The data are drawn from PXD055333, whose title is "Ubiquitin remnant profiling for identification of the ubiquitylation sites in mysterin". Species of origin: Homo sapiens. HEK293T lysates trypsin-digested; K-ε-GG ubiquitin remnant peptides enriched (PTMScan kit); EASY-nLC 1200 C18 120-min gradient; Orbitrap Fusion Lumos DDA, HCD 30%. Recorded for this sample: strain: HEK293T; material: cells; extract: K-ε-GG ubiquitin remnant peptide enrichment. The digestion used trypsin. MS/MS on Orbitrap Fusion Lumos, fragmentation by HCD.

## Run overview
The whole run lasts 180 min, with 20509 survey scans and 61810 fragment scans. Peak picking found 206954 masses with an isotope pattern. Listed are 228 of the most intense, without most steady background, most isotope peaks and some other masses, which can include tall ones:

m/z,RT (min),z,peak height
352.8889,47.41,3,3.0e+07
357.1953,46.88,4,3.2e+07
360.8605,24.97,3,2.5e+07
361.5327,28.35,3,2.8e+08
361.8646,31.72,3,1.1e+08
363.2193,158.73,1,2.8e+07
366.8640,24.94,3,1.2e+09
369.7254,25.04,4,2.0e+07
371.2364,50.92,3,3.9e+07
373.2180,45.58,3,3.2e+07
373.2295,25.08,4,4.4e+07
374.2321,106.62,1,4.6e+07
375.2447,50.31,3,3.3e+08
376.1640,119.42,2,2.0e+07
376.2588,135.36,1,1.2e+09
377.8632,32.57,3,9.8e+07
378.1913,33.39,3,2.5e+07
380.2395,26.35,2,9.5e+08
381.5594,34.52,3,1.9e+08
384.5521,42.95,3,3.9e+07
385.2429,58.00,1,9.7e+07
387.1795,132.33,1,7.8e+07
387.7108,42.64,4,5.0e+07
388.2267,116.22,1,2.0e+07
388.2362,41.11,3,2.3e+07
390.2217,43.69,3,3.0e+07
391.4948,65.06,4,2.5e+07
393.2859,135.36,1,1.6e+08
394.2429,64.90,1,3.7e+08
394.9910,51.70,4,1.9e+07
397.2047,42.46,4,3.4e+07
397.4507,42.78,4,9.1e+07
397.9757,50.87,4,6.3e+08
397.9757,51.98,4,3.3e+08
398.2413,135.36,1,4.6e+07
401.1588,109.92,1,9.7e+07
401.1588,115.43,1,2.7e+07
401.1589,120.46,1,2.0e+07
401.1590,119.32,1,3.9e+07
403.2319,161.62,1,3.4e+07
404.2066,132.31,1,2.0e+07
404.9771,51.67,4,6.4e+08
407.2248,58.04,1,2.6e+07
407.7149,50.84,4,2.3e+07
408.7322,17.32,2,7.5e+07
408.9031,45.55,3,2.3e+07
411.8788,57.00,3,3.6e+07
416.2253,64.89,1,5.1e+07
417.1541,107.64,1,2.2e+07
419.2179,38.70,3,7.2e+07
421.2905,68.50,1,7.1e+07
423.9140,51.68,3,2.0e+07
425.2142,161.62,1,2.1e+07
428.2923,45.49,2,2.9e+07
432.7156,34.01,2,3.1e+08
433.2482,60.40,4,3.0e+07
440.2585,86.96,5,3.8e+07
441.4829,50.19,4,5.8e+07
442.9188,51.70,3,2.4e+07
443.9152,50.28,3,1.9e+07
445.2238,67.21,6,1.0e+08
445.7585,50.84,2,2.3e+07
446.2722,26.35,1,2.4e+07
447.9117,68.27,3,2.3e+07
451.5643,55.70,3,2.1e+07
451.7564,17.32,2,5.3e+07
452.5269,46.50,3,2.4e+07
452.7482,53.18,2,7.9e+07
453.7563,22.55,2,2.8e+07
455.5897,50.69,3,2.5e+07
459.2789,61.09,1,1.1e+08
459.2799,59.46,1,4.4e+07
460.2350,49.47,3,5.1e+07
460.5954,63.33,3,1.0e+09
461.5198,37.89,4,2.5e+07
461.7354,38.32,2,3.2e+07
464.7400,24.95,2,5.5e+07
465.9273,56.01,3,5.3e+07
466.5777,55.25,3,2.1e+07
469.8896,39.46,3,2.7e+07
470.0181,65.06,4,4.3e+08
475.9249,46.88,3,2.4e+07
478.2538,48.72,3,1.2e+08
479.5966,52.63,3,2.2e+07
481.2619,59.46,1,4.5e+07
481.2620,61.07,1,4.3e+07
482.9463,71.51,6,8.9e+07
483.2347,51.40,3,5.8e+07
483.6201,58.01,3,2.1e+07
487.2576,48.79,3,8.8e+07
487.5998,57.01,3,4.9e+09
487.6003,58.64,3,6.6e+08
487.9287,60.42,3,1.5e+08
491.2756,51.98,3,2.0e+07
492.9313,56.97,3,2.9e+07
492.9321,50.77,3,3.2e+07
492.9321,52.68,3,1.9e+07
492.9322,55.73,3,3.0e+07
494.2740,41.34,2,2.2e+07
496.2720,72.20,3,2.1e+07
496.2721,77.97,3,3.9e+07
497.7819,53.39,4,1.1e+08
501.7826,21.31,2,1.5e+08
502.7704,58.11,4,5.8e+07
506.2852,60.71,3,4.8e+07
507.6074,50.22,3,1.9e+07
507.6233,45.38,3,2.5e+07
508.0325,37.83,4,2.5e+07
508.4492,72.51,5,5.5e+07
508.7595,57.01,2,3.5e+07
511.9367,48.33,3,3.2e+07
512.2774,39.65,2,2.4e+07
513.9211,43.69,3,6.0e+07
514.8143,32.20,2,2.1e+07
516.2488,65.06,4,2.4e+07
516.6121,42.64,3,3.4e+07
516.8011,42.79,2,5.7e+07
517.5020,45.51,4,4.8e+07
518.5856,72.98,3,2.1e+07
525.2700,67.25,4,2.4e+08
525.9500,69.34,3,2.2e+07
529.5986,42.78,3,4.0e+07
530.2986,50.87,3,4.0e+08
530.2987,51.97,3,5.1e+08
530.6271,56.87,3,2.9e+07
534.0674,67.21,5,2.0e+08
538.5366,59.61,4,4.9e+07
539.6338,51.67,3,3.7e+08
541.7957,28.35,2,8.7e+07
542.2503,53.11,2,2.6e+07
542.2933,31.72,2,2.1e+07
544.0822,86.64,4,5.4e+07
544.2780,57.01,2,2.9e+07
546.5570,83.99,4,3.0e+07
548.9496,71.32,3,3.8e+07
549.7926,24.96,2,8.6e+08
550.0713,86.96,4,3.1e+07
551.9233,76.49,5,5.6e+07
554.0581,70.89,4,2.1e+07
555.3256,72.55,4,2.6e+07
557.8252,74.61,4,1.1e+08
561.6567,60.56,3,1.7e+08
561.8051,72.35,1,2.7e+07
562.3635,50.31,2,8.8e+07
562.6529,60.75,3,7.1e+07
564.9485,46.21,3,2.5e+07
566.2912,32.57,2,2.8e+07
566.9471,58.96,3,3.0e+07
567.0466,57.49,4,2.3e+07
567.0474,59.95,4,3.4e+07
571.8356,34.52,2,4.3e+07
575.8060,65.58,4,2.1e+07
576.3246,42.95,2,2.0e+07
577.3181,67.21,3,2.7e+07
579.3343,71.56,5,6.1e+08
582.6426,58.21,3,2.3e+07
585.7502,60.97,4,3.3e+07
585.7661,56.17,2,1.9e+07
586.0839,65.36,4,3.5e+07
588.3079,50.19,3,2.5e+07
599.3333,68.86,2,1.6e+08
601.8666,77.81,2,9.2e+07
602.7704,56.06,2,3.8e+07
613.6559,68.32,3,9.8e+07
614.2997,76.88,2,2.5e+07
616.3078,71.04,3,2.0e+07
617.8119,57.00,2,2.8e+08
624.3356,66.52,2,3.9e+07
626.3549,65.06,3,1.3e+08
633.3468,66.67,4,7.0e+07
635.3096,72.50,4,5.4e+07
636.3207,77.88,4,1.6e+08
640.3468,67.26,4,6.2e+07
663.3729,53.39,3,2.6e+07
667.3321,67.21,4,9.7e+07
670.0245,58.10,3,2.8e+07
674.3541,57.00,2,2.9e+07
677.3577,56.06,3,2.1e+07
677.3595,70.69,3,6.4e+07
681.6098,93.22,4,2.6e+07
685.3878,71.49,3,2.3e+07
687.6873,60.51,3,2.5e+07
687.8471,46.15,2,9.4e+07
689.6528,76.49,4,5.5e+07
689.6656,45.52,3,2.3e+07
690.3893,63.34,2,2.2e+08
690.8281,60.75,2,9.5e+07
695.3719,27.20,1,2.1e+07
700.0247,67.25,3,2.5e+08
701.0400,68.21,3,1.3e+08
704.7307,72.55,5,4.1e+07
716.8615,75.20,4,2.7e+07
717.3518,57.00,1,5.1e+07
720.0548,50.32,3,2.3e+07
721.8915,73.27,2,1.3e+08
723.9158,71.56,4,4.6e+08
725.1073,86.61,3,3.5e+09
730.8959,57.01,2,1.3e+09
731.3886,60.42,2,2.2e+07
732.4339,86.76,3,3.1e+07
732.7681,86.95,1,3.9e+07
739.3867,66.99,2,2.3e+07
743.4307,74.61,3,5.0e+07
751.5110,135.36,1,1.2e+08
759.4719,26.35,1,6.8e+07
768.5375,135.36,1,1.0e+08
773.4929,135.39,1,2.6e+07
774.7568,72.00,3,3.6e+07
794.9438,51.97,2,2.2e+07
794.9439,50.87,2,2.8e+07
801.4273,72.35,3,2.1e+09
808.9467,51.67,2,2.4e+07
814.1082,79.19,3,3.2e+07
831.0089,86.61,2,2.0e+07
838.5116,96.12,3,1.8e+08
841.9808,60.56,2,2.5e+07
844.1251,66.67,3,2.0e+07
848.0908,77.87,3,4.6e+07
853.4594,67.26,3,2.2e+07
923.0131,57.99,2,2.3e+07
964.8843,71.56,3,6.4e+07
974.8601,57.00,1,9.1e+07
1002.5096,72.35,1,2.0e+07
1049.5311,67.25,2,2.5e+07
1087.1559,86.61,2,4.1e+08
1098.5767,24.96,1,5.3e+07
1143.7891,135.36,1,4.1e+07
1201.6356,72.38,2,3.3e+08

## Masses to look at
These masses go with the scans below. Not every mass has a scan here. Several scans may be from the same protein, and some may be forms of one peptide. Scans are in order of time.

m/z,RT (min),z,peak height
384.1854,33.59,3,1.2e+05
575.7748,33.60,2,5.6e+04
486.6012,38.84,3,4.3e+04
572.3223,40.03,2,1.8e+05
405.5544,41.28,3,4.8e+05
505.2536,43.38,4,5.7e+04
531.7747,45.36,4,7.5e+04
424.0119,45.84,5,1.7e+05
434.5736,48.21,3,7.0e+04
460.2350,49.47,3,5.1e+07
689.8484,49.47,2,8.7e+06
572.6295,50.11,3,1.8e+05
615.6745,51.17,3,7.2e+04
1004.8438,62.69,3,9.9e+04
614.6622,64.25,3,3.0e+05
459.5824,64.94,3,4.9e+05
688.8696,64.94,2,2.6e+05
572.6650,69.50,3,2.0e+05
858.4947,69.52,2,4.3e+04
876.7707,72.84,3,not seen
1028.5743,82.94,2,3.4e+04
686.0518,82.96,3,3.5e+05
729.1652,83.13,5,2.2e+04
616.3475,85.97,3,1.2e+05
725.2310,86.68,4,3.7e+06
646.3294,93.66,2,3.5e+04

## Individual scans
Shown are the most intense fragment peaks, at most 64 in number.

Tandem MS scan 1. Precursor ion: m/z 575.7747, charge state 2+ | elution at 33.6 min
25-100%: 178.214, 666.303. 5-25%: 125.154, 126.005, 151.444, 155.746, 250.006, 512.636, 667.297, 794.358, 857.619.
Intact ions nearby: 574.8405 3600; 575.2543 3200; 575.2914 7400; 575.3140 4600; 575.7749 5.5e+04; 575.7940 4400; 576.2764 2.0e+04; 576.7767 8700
Peak labels:
ion	m/z
y5	666.303
y6	794.358
Suggested sequence: NK(gg)QPFSC(cam)R (prob. 90%)
Source protein: Very long chain fatty acid elongase 5 (ELOVL5, Q9NYP7)

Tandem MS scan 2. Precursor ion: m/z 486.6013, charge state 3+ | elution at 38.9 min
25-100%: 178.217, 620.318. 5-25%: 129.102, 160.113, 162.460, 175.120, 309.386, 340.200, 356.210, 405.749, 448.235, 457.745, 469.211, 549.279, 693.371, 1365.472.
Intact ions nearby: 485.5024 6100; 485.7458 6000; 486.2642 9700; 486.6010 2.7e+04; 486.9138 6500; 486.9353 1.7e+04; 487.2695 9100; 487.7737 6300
Peak labels:
ion	m/z
y1	175.120
y4	448.235
y5	549.279
y6	620.318
Suggested sequence: KEK(gg)PAAVATAMAR (prob. 80%) / K(gg)EKPAAVATAMAR (prob. 5%)
Source protein: Fanconi anemia group I protein (FANCI, Q9NVI1)

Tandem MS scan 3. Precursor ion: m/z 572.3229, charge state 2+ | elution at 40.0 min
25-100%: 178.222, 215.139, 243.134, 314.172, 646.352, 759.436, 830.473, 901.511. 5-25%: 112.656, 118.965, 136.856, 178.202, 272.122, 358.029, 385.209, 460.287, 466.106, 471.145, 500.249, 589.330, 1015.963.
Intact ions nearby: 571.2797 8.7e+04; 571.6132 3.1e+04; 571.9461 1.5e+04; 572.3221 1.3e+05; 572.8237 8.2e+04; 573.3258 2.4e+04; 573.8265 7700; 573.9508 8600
Peak labels:
ion	m/z
y3	460.287
y4	589.330
y5	646.352
y6	759.436
y7	830.473
y8	901.511
b2	243.134
b3	314.172
b4	385.209
a2	215.139
internal-EAA	272.122
internal-GEAK(gg)	500.249
Suggested sequence: LEAALGEAK(gg)K (prob. 75%) / LEAALGEAKK(gg) (prob. 25%)
Source protein: Prelamin-A/C (LMNA, P02545)

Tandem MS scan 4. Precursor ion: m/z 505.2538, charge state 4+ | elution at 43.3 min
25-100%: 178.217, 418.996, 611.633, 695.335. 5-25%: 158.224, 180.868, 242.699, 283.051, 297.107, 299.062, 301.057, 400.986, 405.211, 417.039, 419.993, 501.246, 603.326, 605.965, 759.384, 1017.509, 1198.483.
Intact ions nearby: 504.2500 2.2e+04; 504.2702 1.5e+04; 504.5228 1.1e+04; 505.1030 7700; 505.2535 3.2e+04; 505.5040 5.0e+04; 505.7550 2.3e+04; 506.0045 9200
Peak labels:
ion	m/z
y3	405.211
y10^2	695.335
y11^2	759.384
y13^3	611.633
b4	501.246
Suggested sequence: GKWEKPFEMK(gg)HTTER (prob. 80%) / GKWEK(gg)PFEMKHTTER (prob. 5%)
Source protein: Alpha-1-antiproteinase (SERPINA1, P34955, Bos taurus), a common contaminant

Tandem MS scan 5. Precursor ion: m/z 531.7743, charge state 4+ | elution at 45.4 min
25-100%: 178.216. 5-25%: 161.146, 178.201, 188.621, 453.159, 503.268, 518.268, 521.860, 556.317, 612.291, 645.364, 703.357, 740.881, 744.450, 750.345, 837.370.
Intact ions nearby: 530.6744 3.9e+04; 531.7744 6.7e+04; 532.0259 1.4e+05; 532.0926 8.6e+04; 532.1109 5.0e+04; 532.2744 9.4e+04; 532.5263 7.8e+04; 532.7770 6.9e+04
Peak labels:
ion	m/z
y6	750.345
y7	837.370
y12^2	703.357
b5	556.317
Suggested sequence: KENLAYGK(gg)GVLSGEEC(cam)KK (prob. 60%)
Source protein: Fanconi anemia group I protein (FANCI, Q9NVI1), if the peptide is right

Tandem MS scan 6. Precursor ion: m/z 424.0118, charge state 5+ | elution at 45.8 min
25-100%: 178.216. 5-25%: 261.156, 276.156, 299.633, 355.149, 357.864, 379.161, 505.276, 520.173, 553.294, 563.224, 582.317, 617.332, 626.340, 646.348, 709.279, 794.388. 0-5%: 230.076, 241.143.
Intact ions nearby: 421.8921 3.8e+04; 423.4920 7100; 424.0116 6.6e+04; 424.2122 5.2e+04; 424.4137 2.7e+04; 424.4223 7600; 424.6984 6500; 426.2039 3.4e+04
Peak labels:
ion	m/z
y2	276.156
b6	709.279
b6^2	355.149
b5-H2O	563.224
Suggested sequence: AQHEDQVEQYK(gg)KELEK (prob. 30%) / AQHEDQVEQYKK(gg)ELEK (prob. 30%)
Source protein: Prelamin-A/C (LMNA, P02545), if the peptide is right

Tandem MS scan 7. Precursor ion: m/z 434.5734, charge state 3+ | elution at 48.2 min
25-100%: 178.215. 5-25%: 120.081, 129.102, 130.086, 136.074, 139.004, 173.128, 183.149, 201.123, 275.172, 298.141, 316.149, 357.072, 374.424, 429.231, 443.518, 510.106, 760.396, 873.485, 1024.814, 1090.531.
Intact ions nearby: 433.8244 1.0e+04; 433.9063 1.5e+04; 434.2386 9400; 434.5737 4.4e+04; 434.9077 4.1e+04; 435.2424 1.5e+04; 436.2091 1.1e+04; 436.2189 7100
Peak labels:
ion	m/z
y3	275.172
y6	760.396
y7	873.485
b2	201.123
b3	316.149
b4	429.231
y1-H2O	129.102
y1-NH3	130.086
b3-H2O	298.141
a2	173.128
Suggested sequence: LSDILNEK(gg)AGK (prob. 99%)
Source protein: Fanconi anemia group I protein (FANCI, Q9NVI1)

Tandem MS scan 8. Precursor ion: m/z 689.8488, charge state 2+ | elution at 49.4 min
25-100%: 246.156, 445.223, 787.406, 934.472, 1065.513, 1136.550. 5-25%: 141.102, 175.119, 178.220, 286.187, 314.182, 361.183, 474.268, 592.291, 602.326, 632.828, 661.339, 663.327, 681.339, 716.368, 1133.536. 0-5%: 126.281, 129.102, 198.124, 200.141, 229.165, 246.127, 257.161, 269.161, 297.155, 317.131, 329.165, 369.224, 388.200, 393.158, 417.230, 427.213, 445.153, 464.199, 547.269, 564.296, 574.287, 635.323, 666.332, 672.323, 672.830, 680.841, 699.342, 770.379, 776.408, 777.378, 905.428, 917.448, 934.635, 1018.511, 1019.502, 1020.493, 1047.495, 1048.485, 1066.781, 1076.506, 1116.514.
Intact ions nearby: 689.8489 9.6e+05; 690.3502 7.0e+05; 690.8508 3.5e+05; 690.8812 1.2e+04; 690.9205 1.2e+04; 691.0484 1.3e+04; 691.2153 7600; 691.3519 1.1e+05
Peak labels:
ion	m/z
y1	175.119
y2	246.156
y3	361.183
y4	474.268
y5	602.326
y6	716.368
y7	787.406
y8	934.472
y9	1065.513
y10	1136.550
b2	314.182
b3	445.223
b4	592.291
b5	663.327
b6	777.378
b7	905.428
b8	1018.511
b9	1133.536
y6-NH3	699.342
y7-NH3	770.379
y8-NH3	917.448
y9-H2O	1047.495
y9-NH3	1048.485
b2-NH3	297.155
b3-H2O	427.213
b9-NH3	1116.514
a2	286.187
a3	417.230
a4	564.296
prec-H2O^2	680.841
prec-NH3^2	681.339
internal-MFAN	464.199
Suggested sequence: K(gg)AMFANQLDAR (prob. 99%)
Source protein: Fanconi anemia group I protein (FANCI, Q9NVI1)

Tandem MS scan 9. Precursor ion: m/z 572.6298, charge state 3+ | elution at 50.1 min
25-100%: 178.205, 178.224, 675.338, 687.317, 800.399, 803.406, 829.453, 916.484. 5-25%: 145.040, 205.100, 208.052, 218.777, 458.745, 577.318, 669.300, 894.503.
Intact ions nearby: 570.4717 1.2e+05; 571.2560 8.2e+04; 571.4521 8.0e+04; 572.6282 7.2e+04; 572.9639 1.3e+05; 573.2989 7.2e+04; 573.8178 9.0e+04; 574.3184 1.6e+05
Peak labels:
ion	m/z
y4	675.338
y5	803.406
y6	916.484
y6^2	458.745
b6	687.317
b7	800.399
b6-H2O	669.300
Suggested sequence: HAEYSVILQEK(gg)ER (prob. 90%)
Source protein: PHD finger protein 10 (PHF10, Q8WUB8)

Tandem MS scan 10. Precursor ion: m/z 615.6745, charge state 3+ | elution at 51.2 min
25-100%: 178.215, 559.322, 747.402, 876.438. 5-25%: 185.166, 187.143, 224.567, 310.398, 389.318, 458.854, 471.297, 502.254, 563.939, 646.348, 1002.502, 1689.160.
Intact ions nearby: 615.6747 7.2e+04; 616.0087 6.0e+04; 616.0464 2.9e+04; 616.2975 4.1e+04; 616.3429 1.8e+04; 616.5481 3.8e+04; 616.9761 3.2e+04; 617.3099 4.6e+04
Peak labels:
ion	m/z
y5	559.322
y6	646.348
y7	747.402
y8	876.438
Suggested sequence: KVLDGK(gg)TIETSPSLSR (prob. 45%) / K(gg)VLDGKTIETSPSLSR (prob. 45%)
Source protein: Fanconi anemia group I protein (FANCI, Q9NVI1)

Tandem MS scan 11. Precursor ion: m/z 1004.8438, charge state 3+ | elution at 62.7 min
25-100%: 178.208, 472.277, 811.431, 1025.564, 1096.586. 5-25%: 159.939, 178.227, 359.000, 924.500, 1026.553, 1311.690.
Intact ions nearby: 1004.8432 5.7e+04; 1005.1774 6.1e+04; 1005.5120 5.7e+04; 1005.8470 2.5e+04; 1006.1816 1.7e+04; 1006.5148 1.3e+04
Peak labels:
ion	m/z
y4	472.277
y7	811.431
y9	1025.564
y12	1311.690
Suggested sequence: LK(gg)GQVSQETLSEEASSQATLPNQPVEK (prob. 60%)
Source protein: Fanconi anemia group I protein (FANCI, Q9NVI1), if the peptide is right

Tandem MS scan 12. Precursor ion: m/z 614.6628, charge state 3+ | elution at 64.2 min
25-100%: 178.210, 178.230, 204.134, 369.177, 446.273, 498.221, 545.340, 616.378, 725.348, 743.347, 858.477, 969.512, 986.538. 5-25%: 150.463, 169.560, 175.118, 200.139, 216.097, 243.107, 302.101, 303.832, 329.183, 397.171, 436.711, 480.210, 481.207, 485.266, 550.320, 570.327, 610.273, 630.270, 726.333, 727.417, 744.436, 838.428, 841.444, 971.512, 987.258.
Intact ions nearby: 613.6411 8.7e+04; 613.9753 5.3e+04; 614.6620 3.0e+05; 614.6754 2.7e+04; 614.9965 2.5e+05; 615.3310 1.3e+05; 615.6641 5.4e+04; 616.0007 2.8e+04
Peak labels:
ion	m/z
y2	204.134
y3	446.273
y4	545.340
y5	616.378
y6	744.436
y7	858.477
y8	986.538
y9^2	550.320
b3	302.101
b6	630.270
y6-NH3	727.417
y7-NH3	841.444
y8-NH3	969.512
b4-H2O	397.171
b5-H2O	498.221
b7-H2O	725.348
b7-NH3	726.333
b8-H2O	838.428
internal-TN	216.097
internal-QN	243.107
internal-LTN	329.183
Suggested sequence: EGDLTNLLQNQAVK(gg)GK (prob. 99%)
Source protein: Fanconi anemia group I protein (FANCI, Q9NVI1)

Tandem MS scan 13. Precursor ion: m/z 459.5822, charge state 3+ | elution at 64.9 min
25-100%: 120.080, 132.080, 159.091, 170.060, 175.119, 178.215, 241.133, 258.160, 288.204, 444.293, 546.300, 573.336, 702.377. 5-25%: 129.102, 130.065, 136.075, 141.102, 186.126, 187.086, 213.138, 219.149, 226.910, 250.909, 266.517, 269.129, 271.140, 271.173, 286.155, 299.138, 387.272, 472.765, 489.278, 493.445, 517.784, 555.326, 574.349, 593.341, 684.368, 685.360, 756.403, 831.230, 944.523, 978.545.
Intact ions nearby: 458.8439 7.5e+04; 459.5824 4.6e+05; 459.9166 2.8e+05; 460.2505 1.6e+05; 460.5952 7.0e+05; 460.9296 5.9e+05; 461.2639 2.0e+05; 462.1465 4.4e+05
Peak labels:
ion	m/z
y1	175.119
y2	288.204
y3	387.272
y4	444.293
y5	573.336
y6	702.377
y7	944.523
y7^2	472.765
y8^2	546.300
b2	286.155
y2-NH3	271.173
y5-H2O	555.326
y6-H2O	684.368
y6-NH3	685.360
a2	258.160
immonium F	120.080
immonium W	159.091
Suggested sequence: WVFK(gg)EEGVLR (prob. 99%)
Source protein: Dolichyl-diphosphooligosaccharide--protein glycosyltransferase 48 kDa subunit (DDOST, P39656)

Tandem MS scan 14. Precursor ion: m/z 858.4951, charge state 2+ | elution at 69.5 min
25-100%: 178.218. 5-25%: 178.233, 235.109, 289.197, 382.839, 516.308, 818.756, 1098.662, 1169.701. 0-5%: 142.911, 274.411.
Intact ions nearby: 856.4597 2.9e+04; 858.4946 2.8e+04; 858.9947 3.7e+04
Peak labels:
ion	m/z
y4	516.308
y8	1098.662
y9	1169.701
b2	235.109
Suggested sequence: YAVNVALQK(gg)VQQLK (prob. 90%)
Source protein: Fanconi anemia group I protein (FANCI, Q9NVI1)

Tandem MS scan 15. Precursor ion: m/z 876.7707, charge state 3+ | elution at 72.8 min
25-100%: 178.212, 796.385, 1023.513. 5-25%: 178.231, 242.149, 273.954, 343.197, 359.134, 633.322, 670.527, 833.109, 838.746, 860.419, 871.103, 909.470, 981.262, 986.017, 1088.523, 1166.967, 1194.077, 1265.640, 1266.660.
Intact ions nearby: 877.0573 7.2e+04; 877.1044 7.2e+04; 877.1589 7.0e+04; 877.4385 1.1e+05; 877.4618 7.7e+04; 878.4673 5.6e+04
Peak labels:
ion	m/z
y5	633.322
y6	796.385
y7	909.470
y8	1023.513
y9	1265.640
y18^2	1194.077
b2	242.149
b3	343.197
b7	860.419
b9	1088.523
prec-NH3^3	871.103
Suggested sequence: LQTMKEELDFQK(gg)NIYSEELR (prob. 90%)
Source protein: Prelamin-A/C (LMNA, P02545)

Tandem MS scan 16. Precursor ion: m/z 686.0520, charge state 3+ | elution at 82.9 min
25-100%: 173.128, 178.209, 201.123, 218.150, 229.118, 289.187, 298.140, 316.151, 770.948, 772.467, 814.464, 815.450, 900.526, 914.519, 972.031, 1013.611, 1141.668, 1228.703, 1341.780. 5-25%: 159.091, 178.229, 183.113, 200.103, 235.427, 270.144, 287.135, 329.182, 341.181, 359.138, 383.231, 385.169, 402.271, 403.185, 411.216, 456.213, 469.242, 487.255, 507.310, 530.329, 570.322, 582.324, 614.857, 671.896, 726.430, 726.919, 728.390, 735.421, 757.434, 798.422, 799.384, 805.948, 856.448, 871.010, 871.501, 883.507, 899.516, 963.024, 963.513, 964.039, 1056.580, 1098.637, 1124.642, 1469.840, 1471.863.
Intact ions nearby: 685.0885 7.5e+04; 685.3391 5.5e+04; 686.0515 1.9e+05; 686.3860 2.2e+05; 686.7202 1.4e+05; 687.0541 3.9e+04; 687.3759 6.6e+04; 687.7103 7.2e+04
Peak labels:
ion	m/z
y2	218.150
y3	289.187
y4	402.271
y5	530.329
y6	772.467
y7	900.526
y8	1013.611
y8^2	507.310
y9	1141.668
y10	1228.703
y10^2	614.857
y11	1341.780
y12	1469.840
y12^2	735.421
y13^2	770.948
y14^2	814.464
y15^2	871.010
y16^2	914.519
y17^2	972.031
b2	229.118
b3	316.151
y7-NH3	883.507
y9-NH3	1124.642
y12-NH3^2	726.919
y14-NH3^2	805.948
y17-H2O^2	963.024
y17-NH3^2	963.513
b3-H2O	298.140
a2	201.123
internal-AQ	200.103
internal-SAQ	287.135
internal-QLS	329.182
internal-DSLS	403.185
Suggested sequence: IDSLSAQLSQLQK(gg)QLAAK (prob. 99%)
Source protein: Prelamin-A/C (LMNA, P02545)

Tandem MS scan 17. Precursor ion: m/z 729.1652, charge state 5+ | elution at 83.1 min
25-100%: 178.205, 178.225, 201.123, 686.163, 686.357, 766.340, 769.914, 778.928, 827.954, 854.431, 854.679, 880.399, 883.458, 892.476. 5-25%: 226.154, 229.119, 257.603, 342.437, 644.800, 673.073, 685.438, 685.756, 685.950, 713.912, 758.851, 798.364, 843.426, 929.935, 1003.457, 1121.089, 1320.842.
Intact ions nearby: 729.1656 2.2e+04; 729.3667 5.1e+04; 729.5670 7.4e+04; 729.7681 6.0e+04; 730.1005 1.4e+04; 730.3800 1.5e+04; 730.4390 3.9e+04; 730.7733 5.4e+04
Peak labels:
ion	m/z
y6	685.438
y13^2	827.954
y14^2	892.476
b2	229.119
b9	1003.457
b12^2	644.800
b14^2	758.851
b16^2	880.399
b17^2	929.935
y12-NH3^2	769.914
a2	201.123
Suggested sequence: DLSQDIHGHLGDIDQDVEVEK(gg)TNHFAIVNLR (prob. 90%)
Source protein: Fanconi anemia group I protein (FANCI, Q9NVI1)

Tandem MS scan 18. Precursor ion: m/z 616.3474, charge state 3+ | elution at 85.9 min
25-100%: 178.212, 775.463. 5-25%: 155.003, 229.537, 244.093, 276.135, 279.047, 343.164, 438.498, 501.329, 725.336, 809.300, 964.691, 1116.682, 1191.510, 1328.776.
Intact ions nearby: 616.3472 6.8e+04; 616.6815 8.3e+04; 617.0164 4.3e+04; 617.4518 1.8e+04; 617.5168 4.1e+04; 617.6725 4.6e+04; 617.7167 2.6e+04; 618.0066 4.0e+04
Peak labels:
ion	m/z
y6	775.463
y8^2	501.329
y9	1116.682
b2	276.135
internal-DQV	343.164
Suggested sequence: FQDQVLDLLK(gg)TSVVK (prob. 60%) / FQDQVLDLLKTSVVK(gg) (prob. 30%)
Source protein: Fanconi anemia group I protein (FANCI, Q9NVI1)

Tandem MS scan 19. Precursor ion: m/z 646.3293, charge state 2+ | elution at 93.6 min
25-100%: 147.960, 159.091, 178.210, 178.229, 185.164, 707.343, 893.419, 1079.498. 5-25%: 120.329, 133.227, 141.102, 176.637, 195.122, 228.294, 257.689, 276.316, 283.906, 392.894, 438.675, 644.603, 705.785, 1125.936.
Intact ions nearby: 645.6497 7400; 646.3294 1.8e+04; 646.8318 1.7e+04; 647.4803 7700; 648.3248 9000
Peak labels:
ion	m/z
y5	707.343
y6	893.419
y7	1079.498
a2	185.164
immonium W	159.091
Suggested sequence: VLWWYYFSK (prob. 90%)
Source protein: Very long chain fatty acid elongase 5 (ELOVL5, Q9NYP7) (or a close relative)

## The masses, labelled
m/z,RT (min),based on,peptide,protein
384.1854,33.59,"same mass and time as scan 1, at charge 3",NK(gg)QPFSC(cam)R,ELOVL5
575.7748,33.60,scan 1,NK(gg)QPFSC(cam)R,ELOVL5
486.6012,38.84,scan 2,KEK(gg)PAAVATAMAR (site uncertain),FANCI
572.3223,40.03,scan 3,LEAALGEAK(gg)K (site uncertain),LMNA
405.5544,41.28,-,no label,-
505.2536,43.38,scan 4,GKWEKPFEMK(gg)HTTER (site uncertain),"SERPINA1 of Bos taurus, a contaminant"
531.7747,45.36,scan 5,KENLAYGK(gg)GVLSGEEC(cam)KK (uncertain),"FANCI, if the peptide is right"
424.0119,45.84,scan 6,AQHEDQVEQYK(gg)KELEK (only a guess),"LMNA, if the peptide is right"
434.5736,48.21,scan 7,LSDILNEK(gg)AGK,FANCI
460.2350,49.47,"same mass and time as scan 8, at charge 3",K(gg)AMFANQLDAR,FANCI
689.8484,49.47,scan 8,K(gg)AMFANQLDAR,FANCI
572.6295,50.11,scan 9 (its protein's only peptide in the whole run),HAEYSVILQEK(gg)ER,PHF10 (rests on one peptide)
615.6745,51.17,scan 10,KVLDGK(gg)TIETSPSLSR (site uncertain),FANCI
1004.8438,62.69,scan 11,LK(gg)GQVSQETLSEEASSQATLPNQPVEK (uncertain),"FANCI, if the peptide is right"
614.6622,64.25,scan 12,EGDLTNLLQNQAVK(gg)GK,FANCI
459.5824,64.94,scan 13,WVFK(gg)EEGVLR,DDOST
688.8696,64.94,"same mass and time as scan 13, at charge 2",WVFK(gg)EEGVLR,DDOST
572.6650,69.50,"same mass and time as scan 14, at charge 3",YAVNVALQK(gg)VQQLK,FANCI
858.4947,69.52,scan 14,YAVNVALQK(gg)VQQLK,FANCI
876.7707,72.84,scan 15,LQTMKEELDFQK(gg)NIYSEELR,LMNA
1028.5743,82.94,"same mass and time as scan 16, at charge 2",IDSLSAQLSQLQK(gg)QLAAK,LMNA
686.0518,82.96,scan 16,IDSLSAQLSQLQK(gg)QLAAK,LMNA
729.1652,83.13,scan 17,DLSQDIHGHLGDIDQDVEVEK(gg)TNHFAIVNLR,FANCI
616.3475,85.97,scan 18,FQDQVLDLLK(gg)TSVVK (site uncertain),FANCI
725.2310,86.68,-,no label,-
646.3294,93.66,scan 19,VLWWYYFSK,ELOVL5 (or a close relative)

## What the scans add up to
- Scans 1 and 19: 2 peptides of Very long chain fatty acid elongase 5 (ELOVL5, Q9NYP7). These scans cover residues 55-62 and 112-120 of its 299 residues. 1 of the peptides could also come from a close relative.
- Scans 2, 7, 8, 10, 12, 14, 17 and 18: 8 peptides of Fanconi anemia group I protein (FANCI, Q9NVI1). These scans cover residues 26-41, 322-336, 397-412, 523-533, 781-791, 841-854, 1048-1078 and 1230-1242 of its 1328 residues. Scans 5 and 11 may belong here too.
- Scans 3, 15 and 16: 3 peptides of Prelamin-A/C (LMNA, P02545). These scans cover residues 172-181, 197-216 and 299-316 of its 664 residues. Scan 6 may belong here too.